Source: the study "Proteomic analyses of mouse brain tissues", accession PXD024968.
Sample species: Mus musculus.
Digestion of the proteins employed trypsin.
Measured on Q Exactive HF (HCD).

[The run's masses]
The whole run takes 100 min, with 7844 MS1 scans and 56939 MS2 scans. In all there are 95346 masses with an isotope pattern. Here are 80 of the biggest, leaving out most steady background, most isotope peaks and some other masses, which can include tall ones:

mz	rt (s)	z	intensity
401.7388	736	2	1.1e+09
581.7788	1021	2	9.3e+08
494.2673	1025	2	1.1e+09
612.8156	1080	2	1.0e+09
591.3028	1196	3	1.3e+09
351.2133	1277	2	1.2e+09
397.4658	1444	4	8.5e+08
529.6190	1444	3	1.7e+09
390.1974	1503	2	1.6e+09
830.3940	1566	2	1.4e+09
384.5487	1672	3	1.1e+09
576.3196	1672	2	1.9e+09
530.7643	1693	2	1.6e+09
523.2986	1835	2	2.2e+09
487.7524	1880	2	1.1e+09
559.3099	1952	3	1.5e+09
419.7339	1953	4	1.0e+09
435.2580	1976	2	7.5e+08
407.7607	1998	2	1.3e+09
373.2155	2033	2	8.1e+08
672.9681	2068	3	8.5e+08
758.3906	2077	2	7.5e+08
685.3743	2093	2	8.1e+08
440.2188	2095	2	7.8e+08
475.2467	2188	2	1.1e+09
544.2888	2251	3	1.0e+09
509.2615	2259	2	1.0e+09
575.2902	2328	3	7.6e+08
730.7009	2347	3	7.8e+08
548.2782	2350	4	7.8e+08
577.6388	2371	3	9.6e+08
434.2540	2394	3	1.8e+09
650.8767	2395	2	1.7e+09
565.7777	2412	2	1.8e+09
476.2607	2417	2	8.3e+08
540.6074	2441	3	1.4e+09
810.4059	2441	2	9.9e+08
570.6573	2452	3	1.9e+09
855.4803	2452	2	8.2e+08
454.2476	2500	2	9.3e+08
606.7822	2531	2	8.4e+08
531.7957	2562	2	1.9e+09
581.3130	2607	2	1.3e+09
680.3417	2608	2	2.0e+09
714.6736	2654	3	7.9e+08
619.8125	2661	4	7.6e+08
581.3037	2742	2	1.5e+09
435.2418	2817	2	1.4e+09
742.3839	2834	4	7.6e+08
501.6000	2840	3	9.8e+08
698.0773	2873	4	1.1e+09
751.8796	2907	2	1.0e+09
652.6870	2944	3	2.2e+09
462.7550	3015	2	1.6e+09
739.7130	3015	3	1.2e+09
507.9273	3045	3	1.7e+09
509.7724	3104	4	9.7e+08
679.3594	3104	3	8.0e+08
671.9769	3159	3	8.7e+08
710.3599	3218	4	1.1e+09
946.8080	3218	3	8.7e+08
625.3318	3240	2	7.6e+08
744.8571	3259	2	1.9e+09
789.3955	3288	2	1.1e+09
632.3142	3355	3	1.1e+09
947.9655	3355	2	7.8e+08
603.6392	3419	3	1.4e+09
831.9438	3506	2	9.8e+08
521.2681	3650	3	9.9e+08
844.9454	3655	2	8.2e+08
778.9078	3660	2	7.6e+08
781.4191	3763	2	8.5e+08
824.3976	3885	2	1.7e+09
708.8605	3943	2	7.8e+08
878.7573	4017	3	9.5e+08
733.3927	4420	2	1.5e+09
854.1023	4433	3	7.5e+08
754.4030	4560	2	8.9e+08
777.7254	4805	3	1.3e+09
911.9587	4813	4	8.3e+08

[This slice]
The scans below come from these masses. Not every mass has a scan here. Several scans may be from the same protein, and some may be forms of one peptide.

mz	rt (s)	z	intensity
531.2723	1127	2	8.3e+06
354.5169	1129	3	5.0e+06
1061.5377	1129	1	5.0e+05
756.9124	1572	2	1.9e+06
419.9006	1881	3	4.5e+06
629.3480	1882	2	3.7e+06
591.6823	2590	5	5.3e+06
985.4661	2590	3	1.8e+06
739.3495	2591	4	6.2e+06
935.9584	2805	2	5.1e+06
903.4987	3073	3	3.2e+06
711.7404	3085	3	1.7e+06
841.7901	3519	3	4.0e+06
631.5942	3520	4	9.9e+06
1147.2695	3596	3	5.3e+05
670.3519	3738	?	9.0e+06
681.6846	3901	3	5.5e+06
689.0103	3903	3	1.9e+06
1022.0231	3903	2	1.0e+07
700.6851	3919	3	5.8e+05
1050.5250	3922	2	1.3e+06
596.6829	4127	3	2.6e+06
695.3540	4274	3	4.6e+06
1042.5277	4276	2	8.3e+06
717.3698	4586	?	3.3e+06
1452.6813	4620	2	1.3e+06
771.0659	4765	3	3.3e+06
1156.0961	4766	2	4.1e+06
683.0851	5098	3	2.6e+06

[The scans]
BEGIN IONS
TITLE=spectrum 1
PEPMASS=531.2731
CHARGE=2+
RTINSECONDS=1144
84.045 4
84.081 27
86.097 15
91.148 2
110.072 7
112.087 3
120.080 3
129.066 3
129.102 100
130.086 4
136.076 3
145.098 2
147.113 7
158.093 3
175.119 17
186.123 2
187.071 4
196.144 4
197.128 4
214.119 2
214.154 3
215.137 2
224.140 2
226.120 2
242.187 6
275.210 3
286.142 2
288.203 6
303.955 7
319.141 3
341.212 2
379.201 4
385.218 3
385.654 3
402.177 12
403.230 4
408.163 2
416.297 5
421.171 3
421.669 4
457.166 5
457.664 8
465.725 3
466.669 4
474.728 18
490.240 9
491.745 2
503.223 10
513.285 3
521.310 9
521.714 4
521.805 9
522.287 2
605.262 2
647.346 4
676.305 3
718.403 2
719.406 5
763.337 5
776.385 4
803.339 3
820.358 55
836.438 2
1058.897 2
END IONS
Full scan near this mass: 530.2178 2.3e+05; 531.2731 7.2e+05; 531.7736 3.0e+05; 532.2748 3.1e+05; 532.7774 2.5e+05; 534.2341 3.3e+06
Peak assignments: y1 175.119; y3 490.240; y4 605.262; y5 676.305; y6 763.337; y7 820.358; y8(2+) 474.728; b2 242.187; y1-NH3 158.093; y7-NH3 803.339; y8-H2O(2+) 465.725; immonium E-H2O 84.045; immonium K-NH3 84.081; immonium L/I 86.097; immonium R-NH3 112.087
Proposed peptide: LKGSADWER
Reliability: near certain, 99%
Source protein: Titin (Ttn, A2ASS6)

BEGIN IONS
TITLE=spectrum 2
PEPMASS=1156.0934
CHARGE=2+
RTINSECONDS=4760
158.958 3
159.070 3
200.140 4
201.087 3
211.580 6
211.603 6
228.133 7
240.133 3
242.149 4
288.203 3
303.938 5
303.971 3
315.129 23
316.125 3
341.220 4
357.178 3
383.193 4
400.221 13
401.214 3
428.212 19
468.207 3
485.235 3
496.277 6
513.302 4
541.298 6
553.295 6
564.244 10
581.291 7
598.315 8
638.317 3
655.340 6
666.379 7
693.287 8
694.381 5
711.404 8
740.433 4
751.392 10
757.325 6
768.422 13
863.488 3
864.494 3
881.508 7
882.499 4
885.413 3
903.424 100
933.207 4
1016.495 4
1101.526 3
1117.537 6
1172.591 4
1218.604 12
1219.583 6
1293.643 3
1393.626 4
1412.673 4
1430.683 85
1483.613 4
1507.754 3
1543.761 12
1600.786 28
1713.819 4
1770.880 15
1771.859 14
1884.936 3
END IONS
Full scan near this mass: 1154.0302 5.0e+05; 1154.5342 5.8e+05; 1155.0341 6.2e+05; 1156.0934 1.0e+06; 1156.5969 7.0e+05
Peak assignments: y4 564.244; y5 693.287; y7 903.424; y8 1016.495; y10 1218.604; y12 1430.683; y13 1543.761; y14 1600.786; y16 1770.880; b2 201.087; b3 315.129; b4 428.212; b5 541.298; b6 598.315; b7 711.404; b8 768.422; b9 881.508; y7-H2O 885.413; y12-H2O 1412.673; b6-NH3 581.291; b7-NH3 694.381; b8-NH3 751.392; b9-H2O 863.488; a4 400.221; a5 513.302; a8 740.433; internal-NI-CO 200.140; internal-NI 228.133; internal-NII 341.220; internal-ENI 357.178; internal-GLPD 383.193; b9-H2O 13C 864.494
Proposed peptide: AENIIGLGLPDTTIPIEC[Carbamidomethyl]QEK
Reliability: near certain, 99%
Source protein: Titin (Ttn, A2ASS6)

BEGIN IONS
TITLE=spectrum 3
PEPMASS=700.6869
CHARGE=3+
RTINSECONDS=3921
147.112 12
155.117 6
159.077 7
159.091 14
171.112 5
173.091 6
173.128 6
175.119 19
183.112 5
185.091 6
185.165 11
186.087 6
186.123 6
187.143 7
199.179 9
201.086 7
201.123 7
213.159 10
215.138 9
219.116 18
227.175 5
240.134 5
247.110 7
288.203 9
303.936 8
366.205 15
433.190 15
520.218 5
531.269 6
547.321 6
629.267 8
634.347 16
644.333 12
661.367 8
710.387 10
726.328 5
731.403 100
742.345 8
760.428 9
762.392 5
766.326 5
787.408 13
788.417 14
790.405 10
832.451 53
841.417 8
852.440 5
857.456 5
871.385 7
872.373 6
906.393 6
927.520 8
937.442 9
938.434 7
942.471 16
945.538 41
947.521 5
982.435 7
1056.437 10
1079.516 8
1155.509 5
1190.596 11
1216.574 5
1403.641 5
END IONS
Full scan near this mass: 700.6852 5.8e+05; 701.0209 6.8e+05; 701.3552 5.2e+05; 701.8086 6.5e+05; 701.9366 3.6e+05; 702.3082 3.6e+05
Peak assignments: y1 175.119; y5 547.321; y6 634.347; y7 731.403; y7(2+) 366.205; y8 832.451; y9 945.538; b2 247.110; b3 433.190; b4 520.218; b9 1056.437; b10 1155.509; y9-H2O 927.520; b2-CH4SO 183.112; b6-H2O 766.326; a2 219.116; internal-SA 159.077; internal-AT 173.091; internal-TV-CO 173.128; internal-PS 185.091; internal-VL-CO 185.165; internal-AN 186.087; internal-LT-CO 187.143; internal-TV 201.123; internal-VL 213.159; internal-LT 215.138; immonium W 159.091
Proposed peptide: M[Oxidation]VWSTYSANVLTPSATVTR
Reliability: near certain, 99%
Source protein: Titin (Ttn, A2ASS6)

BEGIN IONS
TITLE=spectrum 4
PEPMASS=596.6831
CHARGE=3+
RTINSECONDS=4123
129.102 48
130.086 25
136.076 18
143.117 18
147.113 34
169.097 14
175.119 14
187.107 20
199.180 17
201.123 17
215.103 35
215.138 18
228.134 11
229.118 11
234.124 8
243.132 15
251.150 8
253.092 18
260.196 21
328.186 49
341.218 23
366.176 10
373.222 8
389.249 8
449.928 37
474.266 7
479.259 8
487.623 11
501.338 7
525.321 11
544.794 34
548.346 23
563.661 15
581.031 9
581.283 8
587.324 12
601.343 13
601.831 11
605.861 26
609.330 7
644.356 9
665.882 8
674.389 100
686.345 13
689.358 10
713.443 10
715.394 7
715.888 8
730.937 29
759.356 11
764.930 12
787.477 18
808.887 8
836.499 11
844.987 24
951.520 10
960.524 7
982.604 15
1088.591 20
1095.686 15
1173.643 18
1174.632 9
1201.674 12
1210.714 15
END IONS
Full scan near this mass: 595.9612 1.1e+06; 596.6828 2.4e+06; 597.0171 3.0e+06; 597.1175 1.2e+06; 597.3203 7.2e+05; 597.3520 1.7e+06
Peak assignments: y1 147.113; y2 260.196; y4 501.338; y8 982.604; y9 1095.686; y9(2+) 548.346; y10 1210.714; y10(2+) 605.861; y11(2+) 674.389; y12(2+) 730.937; y12(3+) 487.623; y13(2+) 787.477; y13(3+) 525.321; y14(2+) 844.987; y14(3+) 563.661; b2 215.103; b3 328.186; b11(2+) 644.356; b13(2+) 764.930; y1-H2O 129.102; y1-NH3 130.086; y11-NH3(2+) 665.882; a2 187.107; internal-DL-CO 201.123; internal-EL-CO 215.138; internal-DL 229.118; internal-EL 243.132; internal-IH 251.150; internal-HD 253.092; internal-IHD 366.176; internal-DLIH 479.259
Proposed peptide: VDLIHDLPRVELQIK
Reliability: near certain, 99%
Source protein: Titin (Ttn, A2ASS6)

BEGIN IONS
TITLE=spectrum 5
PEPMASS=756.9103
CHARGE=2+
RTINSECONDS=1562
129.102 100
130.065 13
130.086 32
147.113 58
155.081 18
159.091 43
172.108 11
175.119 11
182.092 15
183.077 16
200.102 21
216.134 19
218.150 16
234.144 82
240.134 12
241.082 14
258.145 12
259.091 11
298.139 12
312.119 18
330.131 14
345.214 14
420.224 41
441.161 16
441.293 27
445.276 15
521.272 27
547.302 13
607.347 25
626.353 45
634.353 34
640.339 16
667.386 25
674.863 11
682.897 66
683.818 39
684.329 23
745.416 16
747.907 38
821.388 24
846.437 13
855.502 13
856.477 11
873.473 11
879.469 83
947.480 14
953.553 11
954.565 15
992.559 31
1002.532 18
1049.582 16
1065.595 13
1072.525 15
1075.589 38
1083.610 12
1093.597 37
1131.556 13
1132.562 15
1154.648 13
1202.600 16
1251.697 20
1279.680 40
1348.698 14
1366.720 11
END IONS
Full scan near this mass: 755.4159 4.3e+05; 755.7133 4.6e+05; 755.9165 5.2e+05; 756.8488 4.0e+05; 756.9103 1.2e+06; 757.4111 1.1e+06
Peak assignments: y1 147.113; y2 234.144; y3 420.224; y4 521.272; y5 634.353; y7 846.437; y9 1072.525; b4 441.293; b6 667.386; b8 879.469; b9 992.559; b10 1093.597; b10(2+) 547.302; b11 1279.680; b11(2+) 640.339; b12 1366.720; y1-H2O 129.102; y1-NH3 130.086; y2-H2O 216.134; b10-H2O 1075.589; b12-H2O 1348.698; p-H2O(2+) 747.907; immonium W 159.091
Proposed peptide: VKGRPEPDITWSK
Reliability: near certain, 99%
Source protein: Titin (Ttn, A2ASS6)

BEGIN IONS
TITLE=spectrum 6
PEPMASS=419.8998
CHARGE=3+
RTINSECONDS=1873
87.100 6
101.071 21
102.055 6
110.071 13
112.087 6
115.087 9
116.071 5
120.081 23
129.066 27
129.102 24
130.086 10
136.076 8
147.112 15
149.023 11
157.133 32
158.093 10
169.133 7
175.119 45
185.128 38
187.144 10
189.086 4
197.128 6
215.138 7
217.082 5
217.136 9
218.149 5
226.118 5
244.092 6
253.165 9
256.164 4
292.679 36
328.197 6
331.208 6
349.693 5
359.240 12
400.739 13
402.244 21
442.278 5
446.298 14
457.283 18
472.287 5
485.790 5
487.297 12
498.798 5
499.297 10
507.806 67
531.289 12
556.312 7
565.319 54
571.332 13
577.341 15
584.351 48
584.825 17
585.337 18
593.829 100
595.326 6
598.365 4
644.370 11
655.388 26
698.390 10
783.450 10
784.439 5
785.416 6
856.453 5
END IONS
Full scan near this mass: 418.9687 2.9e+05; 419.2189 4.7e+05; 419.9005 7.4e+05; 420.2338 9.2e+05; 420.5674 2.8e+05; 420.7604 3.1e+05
Peak assignments: y1 175.119; y3 331.208; y4 402.244; y5 531.289; y6 644.370; y7(2+) 400.739; y8(2+) 457.283; y9(2+) 507.806; y10(2+) 565.319; y11(2+) 593.829; b2 129.066; b3 244.092; b8 856.453; y1-NH3 158.093; y7-NH3 783.450; y9-H2O(2+) 498.798; y9-NH3(2+) 499.297; y10-H2O(2+) 556.312; y11-H2O(2+) 584.825; a2 101.071; internal-TI-CO 187.144; internal-DT-CO 189.086; internal-TI-H2O 197.128; internal-TI 215.138; internal-DT 217.082; immonium E 102.055; immonium R-NH3 112.087
Proposed peptide: AGDTIRLEAGVR
Reliability: near certain, 99%
Source protein: Titin (Ttn, A2ASS6)
Probably mixed in: ALAPQLAR [z=2] - b2 185.128; b3 256.164; y3 359.240; y4 487.297; y5 584.351; y6 655.388

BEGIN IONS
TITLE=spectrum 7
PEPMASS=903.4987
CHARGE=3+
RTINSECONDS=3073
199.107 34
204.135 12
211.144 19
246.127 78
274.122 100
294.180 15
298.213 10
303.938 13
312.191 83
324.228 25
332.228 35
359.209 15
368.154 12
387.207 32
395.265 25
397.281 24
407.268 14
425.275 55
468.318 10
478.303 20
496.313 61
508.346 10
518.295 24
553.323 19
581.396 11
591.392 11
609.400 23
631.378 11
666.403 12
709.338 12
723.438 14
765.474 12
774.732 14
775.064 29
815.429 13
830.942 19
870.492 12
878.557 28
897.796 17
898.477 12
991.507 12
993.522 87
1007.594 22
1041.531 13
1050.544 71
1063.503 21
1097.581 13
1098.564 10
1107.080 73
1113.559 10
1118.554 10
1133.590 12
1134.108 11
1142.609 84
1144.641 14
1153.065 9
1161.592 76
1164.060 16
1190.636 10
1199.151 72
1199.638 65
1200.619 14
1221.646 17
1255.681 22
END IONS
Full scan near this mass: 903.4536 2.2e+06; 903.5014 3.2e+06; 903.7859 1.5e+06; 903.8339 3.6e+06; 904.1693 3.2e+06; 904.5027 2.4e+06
Peak assignments: y2 204.135; y3 332.228; y5 518.295; y6 631.378; y11 1221.646; y15(2+) 830.942; y18(2+) 993.522; y19(2+) 1050.544; y20(2+) 1107.080; y21(2+) 1142.609; y22(2+) 1199.151; y23(2+) 1255.681; b2 199.107; b3 312.191; b4 425.275; b5 496.313; b6 609.400; b7 723.438; y19-H2O(2+) 1041.531; y20-NH3(2+) 1098.564; y21-H2O(2+) 1133.590; y21-NH3(2+) 1134.108; y22-NH3(2+) 1190.636; b3-H2O 294.180; b4-H2O 407.268; b5-H2O 478.303; b6-H2O 591.392; a4 397.281; a5 468.318; internal-PI 211.144; internal-ILA 298.213; internal-PIL 324.228; internal-PILA 395.265; internal-PILAI 508.346
Proposed peptide: TPILAINPIDRPGEPENLHIADKGK
Reliability: near certain, 99%
Source protein: Titin (Ttn, A2ASS6)

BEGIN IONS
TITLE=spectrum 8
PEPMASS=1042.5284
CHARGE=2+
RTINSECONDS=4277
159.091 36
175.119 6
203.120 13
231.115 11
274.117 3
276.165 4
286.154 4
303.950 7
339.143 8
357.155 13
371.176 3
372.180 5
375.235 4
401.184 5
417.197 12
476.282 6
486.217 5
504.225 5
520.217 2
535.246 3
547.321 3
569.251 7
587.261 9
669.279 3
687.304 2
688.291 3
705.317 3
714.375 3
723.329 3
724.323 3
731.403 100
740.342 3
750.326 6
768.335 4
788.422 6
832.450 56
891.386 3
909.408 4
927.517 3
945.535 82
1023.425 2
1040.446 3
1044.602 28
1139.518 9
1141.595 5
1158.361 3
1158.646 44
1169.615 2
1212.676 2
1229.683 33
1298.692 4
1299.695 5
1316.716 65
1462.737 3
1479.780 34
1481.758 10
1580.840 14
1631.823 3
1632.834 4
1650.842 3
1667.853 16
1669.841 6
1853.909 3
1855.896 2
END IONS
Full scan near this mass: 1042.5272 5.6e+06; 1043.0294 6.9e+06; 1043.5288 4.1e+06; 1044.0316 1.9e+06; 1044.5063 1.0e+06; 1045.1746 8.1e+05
Relative to scan 3, the neutral mass is about 16.00 Da lighter. The peaks in common include that scan's y1, y5, y7, y8 and y9. Moved by the same mass: scan 3's b2 to 231.115, b3 to 417.197, b4 to 504.225, b9 to 1040.446, b10 to 1139.518.
Peak assignments: y1 175.119; y2 276.165; y3 375.235; y4 476.282; y5 547.321; y7 731.403; y8 832.450; y9 945.535; y10 1044.602; y11 1158.646; y12 1229.683; y13 1316.716; y14 1479.780; y15 1580.840; y16 1667.853; b2 231.115; b3 417.197; b4 504.225; b6 768.335; b9 1040.446; b10 1139.518; y7-NH3 714.375; y9-H2O 927.517; y13-H2O 1298.692; y13-NH3 1299.695; y14-NH3 1462.737; y16-NH3 1650.842; b4-H2O 486.217; b5-H2O 587.261; b6-H2O 750.326; b9-NH3 1023.425; a2 203.120; a6 740.342; internal-WS 274.117; internal-VW 286.154; immonium W 159.091
Proposed peptide: MVWSTYSANVLTPSATVTR
Reliability: near certain, 99%
Source protein: Titin (Ttn, A2ASS6)

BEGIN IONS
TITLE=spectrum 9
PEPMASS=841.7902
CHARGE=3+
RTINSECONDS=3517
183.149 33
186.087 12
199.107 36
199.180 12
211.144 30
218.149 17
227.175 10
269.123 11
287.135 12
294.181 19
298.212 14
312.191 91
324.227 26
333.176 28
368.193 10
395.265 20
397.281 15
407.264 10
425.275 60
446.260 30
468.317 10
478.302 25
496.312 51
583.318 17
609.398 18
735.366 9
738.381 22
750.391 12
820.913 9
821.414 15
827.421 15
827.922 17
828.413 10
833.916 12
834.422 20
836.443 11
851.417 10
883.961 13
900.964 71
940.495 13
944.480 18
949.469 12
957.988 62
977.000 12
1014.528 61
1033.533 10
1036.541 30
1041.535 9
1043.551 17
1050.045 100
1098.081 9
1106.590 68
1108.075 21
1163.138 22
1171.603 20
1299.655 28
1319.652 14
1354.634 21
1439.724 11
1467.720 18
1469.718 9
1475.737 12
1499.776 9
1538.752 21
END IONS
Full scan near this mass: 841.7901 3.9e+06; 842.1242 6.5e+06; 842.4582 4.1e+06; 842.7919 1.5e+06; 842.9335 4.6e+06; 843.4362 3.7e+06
Against scan 7, the neutral mass is about 185.13 Da lighter. Shared peaks include scan 7's b2, b3, b4, b5 and b6. Shifted by that mass, divided by the ion's charge: scan 7's y5 to 333.176 (y3 here), y6 to 446.260 (y4 here), y11 to 1036.541 (y9 here), y15(2+) to 738.381 (y13(2+) here), y18(2+) to 900.964 (y16(2+) here).
Peak assignments: y3 333.176; y4 446.260; y5 583.318; y9 1036.541; y12 1319.652; y13(2+) 738.381; y16(2+) 900.964; y17(2+) 957.988; y18(2+) 1014.528; y19(2+) 1050.045; y20(2+) 1106.590; y21(2+) 1163.138; b2 199.107; b3 312.191; b4 425.275; b5 496.312; b6 609.398; y17-NH3(2+) 949.469; y19-NH3(2+) 1041.535; y20-NH3(2+) 1098.081; b3-H2O 294.181; b4-H2O 407.264; b5-H2O 478.302; a4 397.281; a5 468.317; internal-PI-CO 183.149; internal-IL-CO 199.180; internal-PI 211.144; internal-IL 227.175; internal-ILA 298.212; internal-PIL 324.227; internal-PILA 395.265
Proposed peptide: TPILAINPIDRPGEPENLHIADK
Reliability: near certain, 99%
Source protein: Titin (Ttn, A2ASS6)

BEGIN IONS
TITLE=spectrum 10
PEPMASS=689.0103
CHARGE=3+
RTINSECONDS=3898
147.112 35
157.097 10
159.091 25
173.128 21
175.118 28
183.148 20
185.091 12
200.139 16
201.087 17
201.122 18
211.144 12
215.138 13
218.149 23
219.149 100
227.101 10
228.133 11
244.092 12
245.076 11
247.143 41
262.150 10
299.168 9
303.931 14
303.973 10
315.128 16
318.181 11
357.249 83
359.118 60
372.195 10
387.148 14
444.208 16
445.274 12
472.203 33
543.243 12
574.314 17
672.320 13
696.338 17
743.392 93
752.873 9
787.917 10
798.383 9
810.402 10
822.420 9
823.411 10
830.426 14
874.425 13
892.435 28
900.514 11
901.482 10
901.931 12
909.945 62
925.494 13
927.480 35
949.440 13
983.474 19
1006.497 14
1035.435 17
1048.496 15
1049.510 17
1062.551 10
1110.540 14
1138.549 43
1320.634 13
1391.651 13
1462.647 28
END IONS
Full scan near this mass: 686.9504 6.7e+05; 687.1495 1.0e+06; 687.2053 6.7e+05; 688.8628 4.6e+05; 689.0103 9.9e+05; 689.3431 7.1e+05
Peak assignments: no ion series assigned
Proposed peptide: no reliable match

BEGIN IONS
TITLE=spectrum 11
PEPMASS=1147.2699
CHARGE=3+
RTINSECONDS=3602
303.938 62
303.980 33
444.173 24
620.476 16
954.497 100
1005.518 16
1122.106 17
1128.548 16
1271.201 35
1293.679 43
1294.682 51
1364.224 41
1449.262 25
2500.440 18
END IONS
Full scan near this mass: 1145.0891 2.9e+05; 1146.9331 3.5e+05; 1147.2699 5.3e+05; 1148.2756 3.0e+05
Peak assignments: y9 954.497; y12 1293.679; b4 444.173; b22(2+) 1122.106; y12 13C 1294.682
Proposed peptide: AENEVGIGEPSLPSRPVVAKDPIEPPGPPTNFK selected as M+1
Reliability: toss-up, 60%
Alternative assignments: anything else - toss-up, 40%
Source protein: Titin (Ttn, A2ASS6), if the peptide is right

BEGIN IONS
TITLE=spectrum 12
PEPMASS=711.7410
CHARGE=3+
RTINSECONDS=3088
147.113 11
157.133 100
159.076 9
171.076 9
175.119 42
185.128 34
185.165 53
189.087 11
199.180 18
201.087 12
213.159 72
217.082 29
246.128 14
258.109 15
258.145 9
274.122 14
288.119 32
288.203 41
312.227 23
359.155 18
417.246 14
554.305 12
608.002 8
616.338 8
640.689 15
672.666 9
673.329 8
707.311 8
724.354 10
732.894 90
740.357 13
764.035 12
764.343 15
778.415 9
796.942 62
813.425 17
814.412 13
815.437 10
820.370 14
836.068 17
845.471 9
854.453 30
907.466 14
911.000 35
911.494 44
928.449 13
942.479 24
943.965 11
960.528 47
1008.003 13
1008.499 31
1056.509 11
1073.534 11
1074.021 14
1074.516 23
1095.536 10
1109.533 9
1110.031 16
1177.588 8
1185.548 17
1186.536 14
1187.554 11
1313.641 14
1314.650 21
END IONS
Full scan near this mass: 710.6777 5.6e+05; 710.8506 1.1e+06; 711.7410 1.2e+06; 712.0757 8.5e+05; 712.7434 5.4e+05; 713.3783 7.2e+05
Peak assignments: y1 175.119; y2 288.203; y3 417.246; y7 845.471; y13(2+) 732.894; y14(2+) 796.942; y15(2+) 854.453; y16(2+) 911.000; y17(2+) 960.528; y17(3+) 640.689; b2 213.159; b3 312.227; y8-H2O 942.479; a2 185.165; y16(2+) 13C 911.494
Proposed peptide: VLVLDKPGPPRDLEVSEIR selected as M+1
Reliability: near certain, 99%
Source protein: Titin (Ttn, A2ASS6)

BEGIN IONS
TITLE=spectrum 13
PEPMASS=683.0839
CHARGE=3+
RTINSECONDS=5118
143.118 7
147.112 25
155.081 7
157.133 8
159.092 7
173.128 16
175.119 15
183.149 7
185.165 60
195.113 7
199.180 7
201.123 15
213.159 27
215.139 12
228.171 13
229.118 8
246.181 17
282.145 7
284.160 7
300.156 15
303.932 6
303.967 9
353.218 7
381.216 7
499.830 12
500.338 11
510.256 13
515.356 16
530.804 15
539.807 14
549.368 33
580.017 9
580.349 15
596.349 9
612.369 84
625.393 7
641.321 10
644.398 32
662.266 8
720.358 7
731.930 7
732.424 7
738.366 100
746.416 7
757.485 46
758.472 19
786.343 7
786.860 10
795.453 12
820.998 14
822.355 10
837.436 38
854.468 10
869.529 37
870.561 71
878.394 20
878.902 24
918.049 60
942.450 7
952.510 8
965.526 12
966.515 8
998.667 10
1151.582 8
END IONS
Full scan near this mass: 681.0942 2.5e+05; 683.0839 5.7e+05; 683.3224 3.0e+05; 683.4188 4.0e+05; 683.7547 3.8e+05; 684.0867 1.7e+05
Peak assignments: y1 147.112; y2 246.181; y3(2+) 173.128; y5 515.356; y6 644.398; y7 757.485; y8 870.561; y9 998.667; y9(2+) 499.830; y10(2+) 549.368; y15(2+) 820.998; y16(2+) 869.529; y16(3+) 580.017; y17(2+) 918.049; y17(3+) 612.369; b2 213.159; b15(2+) 795.453; y2-H2O 228.171; b11-H2O(2+) 580.349; a2 185.165; internal-PP 195.113; internal-VE-CO 201.123; internal-VE 229.118; internal-PPS 282.145; internal-PSV 284.160; internal-IEG 300.156; internal-VPPS 381.216; internal-PPSVE 510.256
Proposed peptide: LVPPSVELDVKLIEGLVVK
Reliability: near certain, 99%
Source protein: Titin (Ttn, A2ASS6)

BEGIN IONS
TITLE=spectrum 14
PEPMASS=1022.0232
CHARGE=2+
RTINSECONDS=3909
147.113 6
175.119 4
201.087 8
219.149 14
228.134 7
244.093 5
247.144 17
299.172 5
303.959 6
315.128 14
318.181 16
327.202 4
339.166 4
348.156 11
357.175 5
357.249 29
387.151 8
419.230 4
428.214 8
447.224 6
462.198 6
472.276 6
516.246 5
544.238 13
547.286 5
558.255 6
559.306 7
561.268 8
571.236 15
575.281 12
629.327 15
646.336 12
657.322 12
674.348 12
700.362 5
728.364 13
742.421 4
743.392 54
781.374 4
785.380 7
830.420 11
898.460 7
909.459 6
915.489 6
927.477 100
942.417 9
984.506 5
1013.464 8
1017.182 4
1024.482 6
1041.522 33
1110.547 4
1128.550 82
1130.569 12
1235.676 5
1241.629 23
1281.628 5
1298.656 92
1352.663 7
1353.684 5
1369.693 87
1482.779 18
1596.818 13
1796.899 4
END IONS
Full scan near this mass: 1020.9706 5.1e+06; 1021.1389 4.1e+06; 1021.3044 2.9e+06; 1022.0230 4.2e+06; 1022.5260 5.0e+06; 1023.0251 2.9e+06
Peak assignments: y1 147.113; y3 357.249; y4 472.276; y5 559.306; y6 646.336; y7 743.392; y8 830.420; y9 927.477; y10 1041.522; y11 1128.550; y12 1241.629; y13 1298.656; y14 1369.693; y15 1482.779; y16 1596.818; y18 1796.899; b2 247.144; b3 318.181; b4 447.224; b5 561.268; b6 674.348; b9 915.489; y9-H2O 909.459; y11-H2O 1110.547; y13-NH3 1281.628; y14-NH3 1352.663; b5-NH3 544.238; b6-NH3 657.322; b7-NH3 728.364; b8-NH3 785.380; b9-NH3 898.460; b10-H2O 984.506; a2 219.149; a4 419.230; internal-AE 201.087; internal-NL 228.134; internal-EN 244.093; internal-NLA 299.172; internal-AEN 315.128; internal-ENL-H2O 339.166; internal-FAE 348.156; internal-ENL 357.175; internal-PSSD 387.151; internal-AENL 428.214; internal-FAEN 462.198; internal-PSPSSD 571.236
Proposed peptide: VFAENLAGLSNPSPSSDPIK
Reliability: near certain, 99%
Source protein: Titin (Ttn, A2ASS6)

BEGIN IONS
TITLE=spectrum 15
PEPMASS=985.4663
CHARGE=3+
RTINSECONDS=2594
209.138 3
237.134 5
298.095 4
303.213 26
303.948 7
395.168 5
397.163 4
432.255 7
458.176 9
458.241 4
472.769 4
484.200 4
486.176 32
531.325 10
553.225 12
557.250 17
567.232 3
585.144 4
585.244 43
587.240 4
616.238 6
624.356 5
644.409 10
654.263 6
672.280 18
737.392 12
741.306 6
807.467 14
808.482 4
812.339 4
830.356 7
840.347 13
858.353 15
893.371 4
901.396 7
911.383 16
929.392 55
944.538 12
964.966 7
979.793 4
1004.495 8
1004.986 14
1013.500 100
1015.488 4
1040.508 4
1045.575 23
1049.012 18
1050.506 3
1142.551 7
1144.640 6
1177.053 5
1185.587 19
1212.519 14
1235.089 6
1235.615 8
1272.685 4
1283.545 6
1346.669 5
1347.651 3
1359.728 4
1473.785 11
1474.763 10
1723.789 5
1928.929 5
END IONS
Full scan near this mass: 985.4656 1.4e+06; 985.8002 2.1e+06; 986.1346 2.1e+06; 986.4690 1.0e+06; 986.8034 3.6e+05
Peak assignments: y2 303.213; y3 432.255; y4 531.325; y5 644.409; y6 807.467; y7 944.538; y7(2+) 472.769; y8 1045.575; y9 1144.640; y10 1272.685; y11 1359.728; y13 1473.785; y13(2+) 737.392; y17 1928.929; y17(2+) 964.966; y18(2+) 1013.500; y19(2+) 1049.012; y21(2+) 1185.587; y22(2+) 1235.089; b4 486.176; b5 585.244; b6 672.280; b7 858.353; b8 929.392; b13(2+) 741.306; b22(2+) 1212.519; y18-H2O(2+) 1004.495; y18-NH3(2+) 1004.986; y19-NH3(2+) 1040.508; y21-NH3(2+) 1177.053; b5-H2O 567.232; b6-H2O 654.263; b7-H2O 840.347; b8-H2O 911.383; a5 557.250; a7 830.356; a8 901.396; p-NH3(3+) 979.793; internal-HV-CO 209.138; internal-HV 237.134; internal-C[Carbamidomethyl]H 298.095; internal-C[Carbamidomethyl]HV 397.163; internal-PPEND 553.225
Proposed peptide: TSC[Carbamidomethyl]HVSWAPPENDGGSQVTHYIVEKR
Reliability: near certain, 99%
Source protein: Titin (Ttn, A2ASS6)

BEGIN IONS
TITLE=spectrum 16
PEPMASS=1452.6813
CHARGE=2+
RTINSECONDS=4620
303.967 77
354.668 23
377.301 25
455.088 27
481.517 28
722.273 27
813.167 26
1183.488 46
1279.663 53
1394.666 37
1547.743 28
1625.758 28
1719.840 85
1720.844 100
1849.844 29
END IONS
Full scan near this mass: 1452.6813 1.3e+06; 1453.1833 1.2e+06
Peak assignments: y12 1279.663; y13 1394.666; y16 1719.840; b9 1183.488; b6-H2O 722.273; y16 13C 1720.844
Proposed peptide: DSC[Carbamidomethyl]YLTWKEPLDDGGSVVTNYVVER selected as M+2
Reliability: toss-up, 60%
Alternative assignments: anything else - toss-up, 40%
Source protein: Titin (Ttn, A2ASS6), if the peptide is right

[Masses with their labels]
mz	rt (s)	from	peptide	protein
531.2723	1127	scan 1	LKGSADWER	Ttn
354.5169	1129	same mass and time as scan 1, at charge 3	LKGSADWER	Ttn
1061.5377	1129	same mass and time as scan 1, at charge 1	LKGSADWER	Ttn
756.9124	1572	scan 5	VKGRPEPDITWSK	Ttn
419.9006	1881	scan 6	AGDTIRLEAGVR	Ttn
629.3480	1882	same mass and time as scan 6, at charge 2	AGDTIRLEAGVR	Ttn
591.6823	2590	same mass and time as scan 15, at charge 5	TSC[Carbamidomethyl]HVSWAPPENDGGSQVTHYIVEKR	Ttn
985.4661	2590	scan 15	TSC[Carbamidomethyl]HVSWAPPENDGGSQVTHYIVEKR	Ttn
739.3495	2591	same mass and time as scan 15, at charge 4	TSC[Carbamidomethyl]HVSWAPPENDGGSQVTHYIVEKR	Ttn
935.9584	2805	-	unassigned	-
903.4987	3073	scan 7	TPILAINPIDRPGEPENLHIADKGK	Ttn
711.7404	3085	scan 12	VLVLDKPGPPRDLEVSEIR selected as M+1	Ttn
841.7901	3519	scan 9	TPILAINPIDRPGEPENLHIADK	Ttn
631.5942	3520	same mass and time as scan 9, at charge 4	TPILAINPIDRPGEPENLHIADK	Ttn
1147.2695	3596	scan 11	AENEVGIGEPSLPSRPVVAKDPIEPPGPPTNFK selected as M+1 (uncertain)	Ttn, if the peptide is right
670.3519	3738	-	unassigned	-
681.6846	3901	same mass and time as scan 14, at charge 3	VFAENLAGLSNPSPSSDPIK	Ttn
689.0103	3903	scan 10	unassigned	-
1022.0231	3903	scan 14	VFAENLAGLSNPSPSSDPIK	Ttn
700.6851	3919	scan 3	M[Oxidation]VWSTYSANVLTPSATVTR	Ttn
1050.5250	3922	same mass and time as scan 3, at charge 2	M[Oxidation]VWSTYSANVLTPSATVTR	Ttn
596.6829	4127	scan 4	VDLIHDLPRVELQIK	Ttn
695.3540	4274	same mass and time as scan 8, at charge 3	MVWSTYSANVLTPSATVTR	Ttn
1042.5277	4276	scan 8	MVWSTYSANVLTPSATVTR	Ttn
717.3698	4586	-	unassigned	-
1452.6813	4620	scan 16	DSC[Carbamidomethyl]YLTWKEPLDDGGSVVTNYVVER selected as M+2 (uncertain)	Ttn, if the peptide is right
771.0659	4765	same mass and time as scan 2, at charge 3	AENIIGLGLPDTTIPIEC[Carbamidomethyl]QEK	Ttn
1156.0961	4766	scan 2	AENIIGLGLPDTTIPIEC[Carbamidomethyl]QEK	Ttn
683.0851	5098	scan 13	LVPPSVELDVKLIEGLVVK	Ttn

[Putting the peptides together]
- Scans 1, 2, 3, 4, 5, 6, 7, 8, 9, 12, 13, 14 and 15: 12 peptides of Titin (Ttn, A2ASS6). These scans cover residues 19093-19111, 19273-19312, 19566-19585, 19721-19733, 19744-19758, 19879-19903, 19930-19938, 20004-20015, 20130-20148 and 20502-20527 of its 35213 residues. Scans 11 and 16 may belong here too.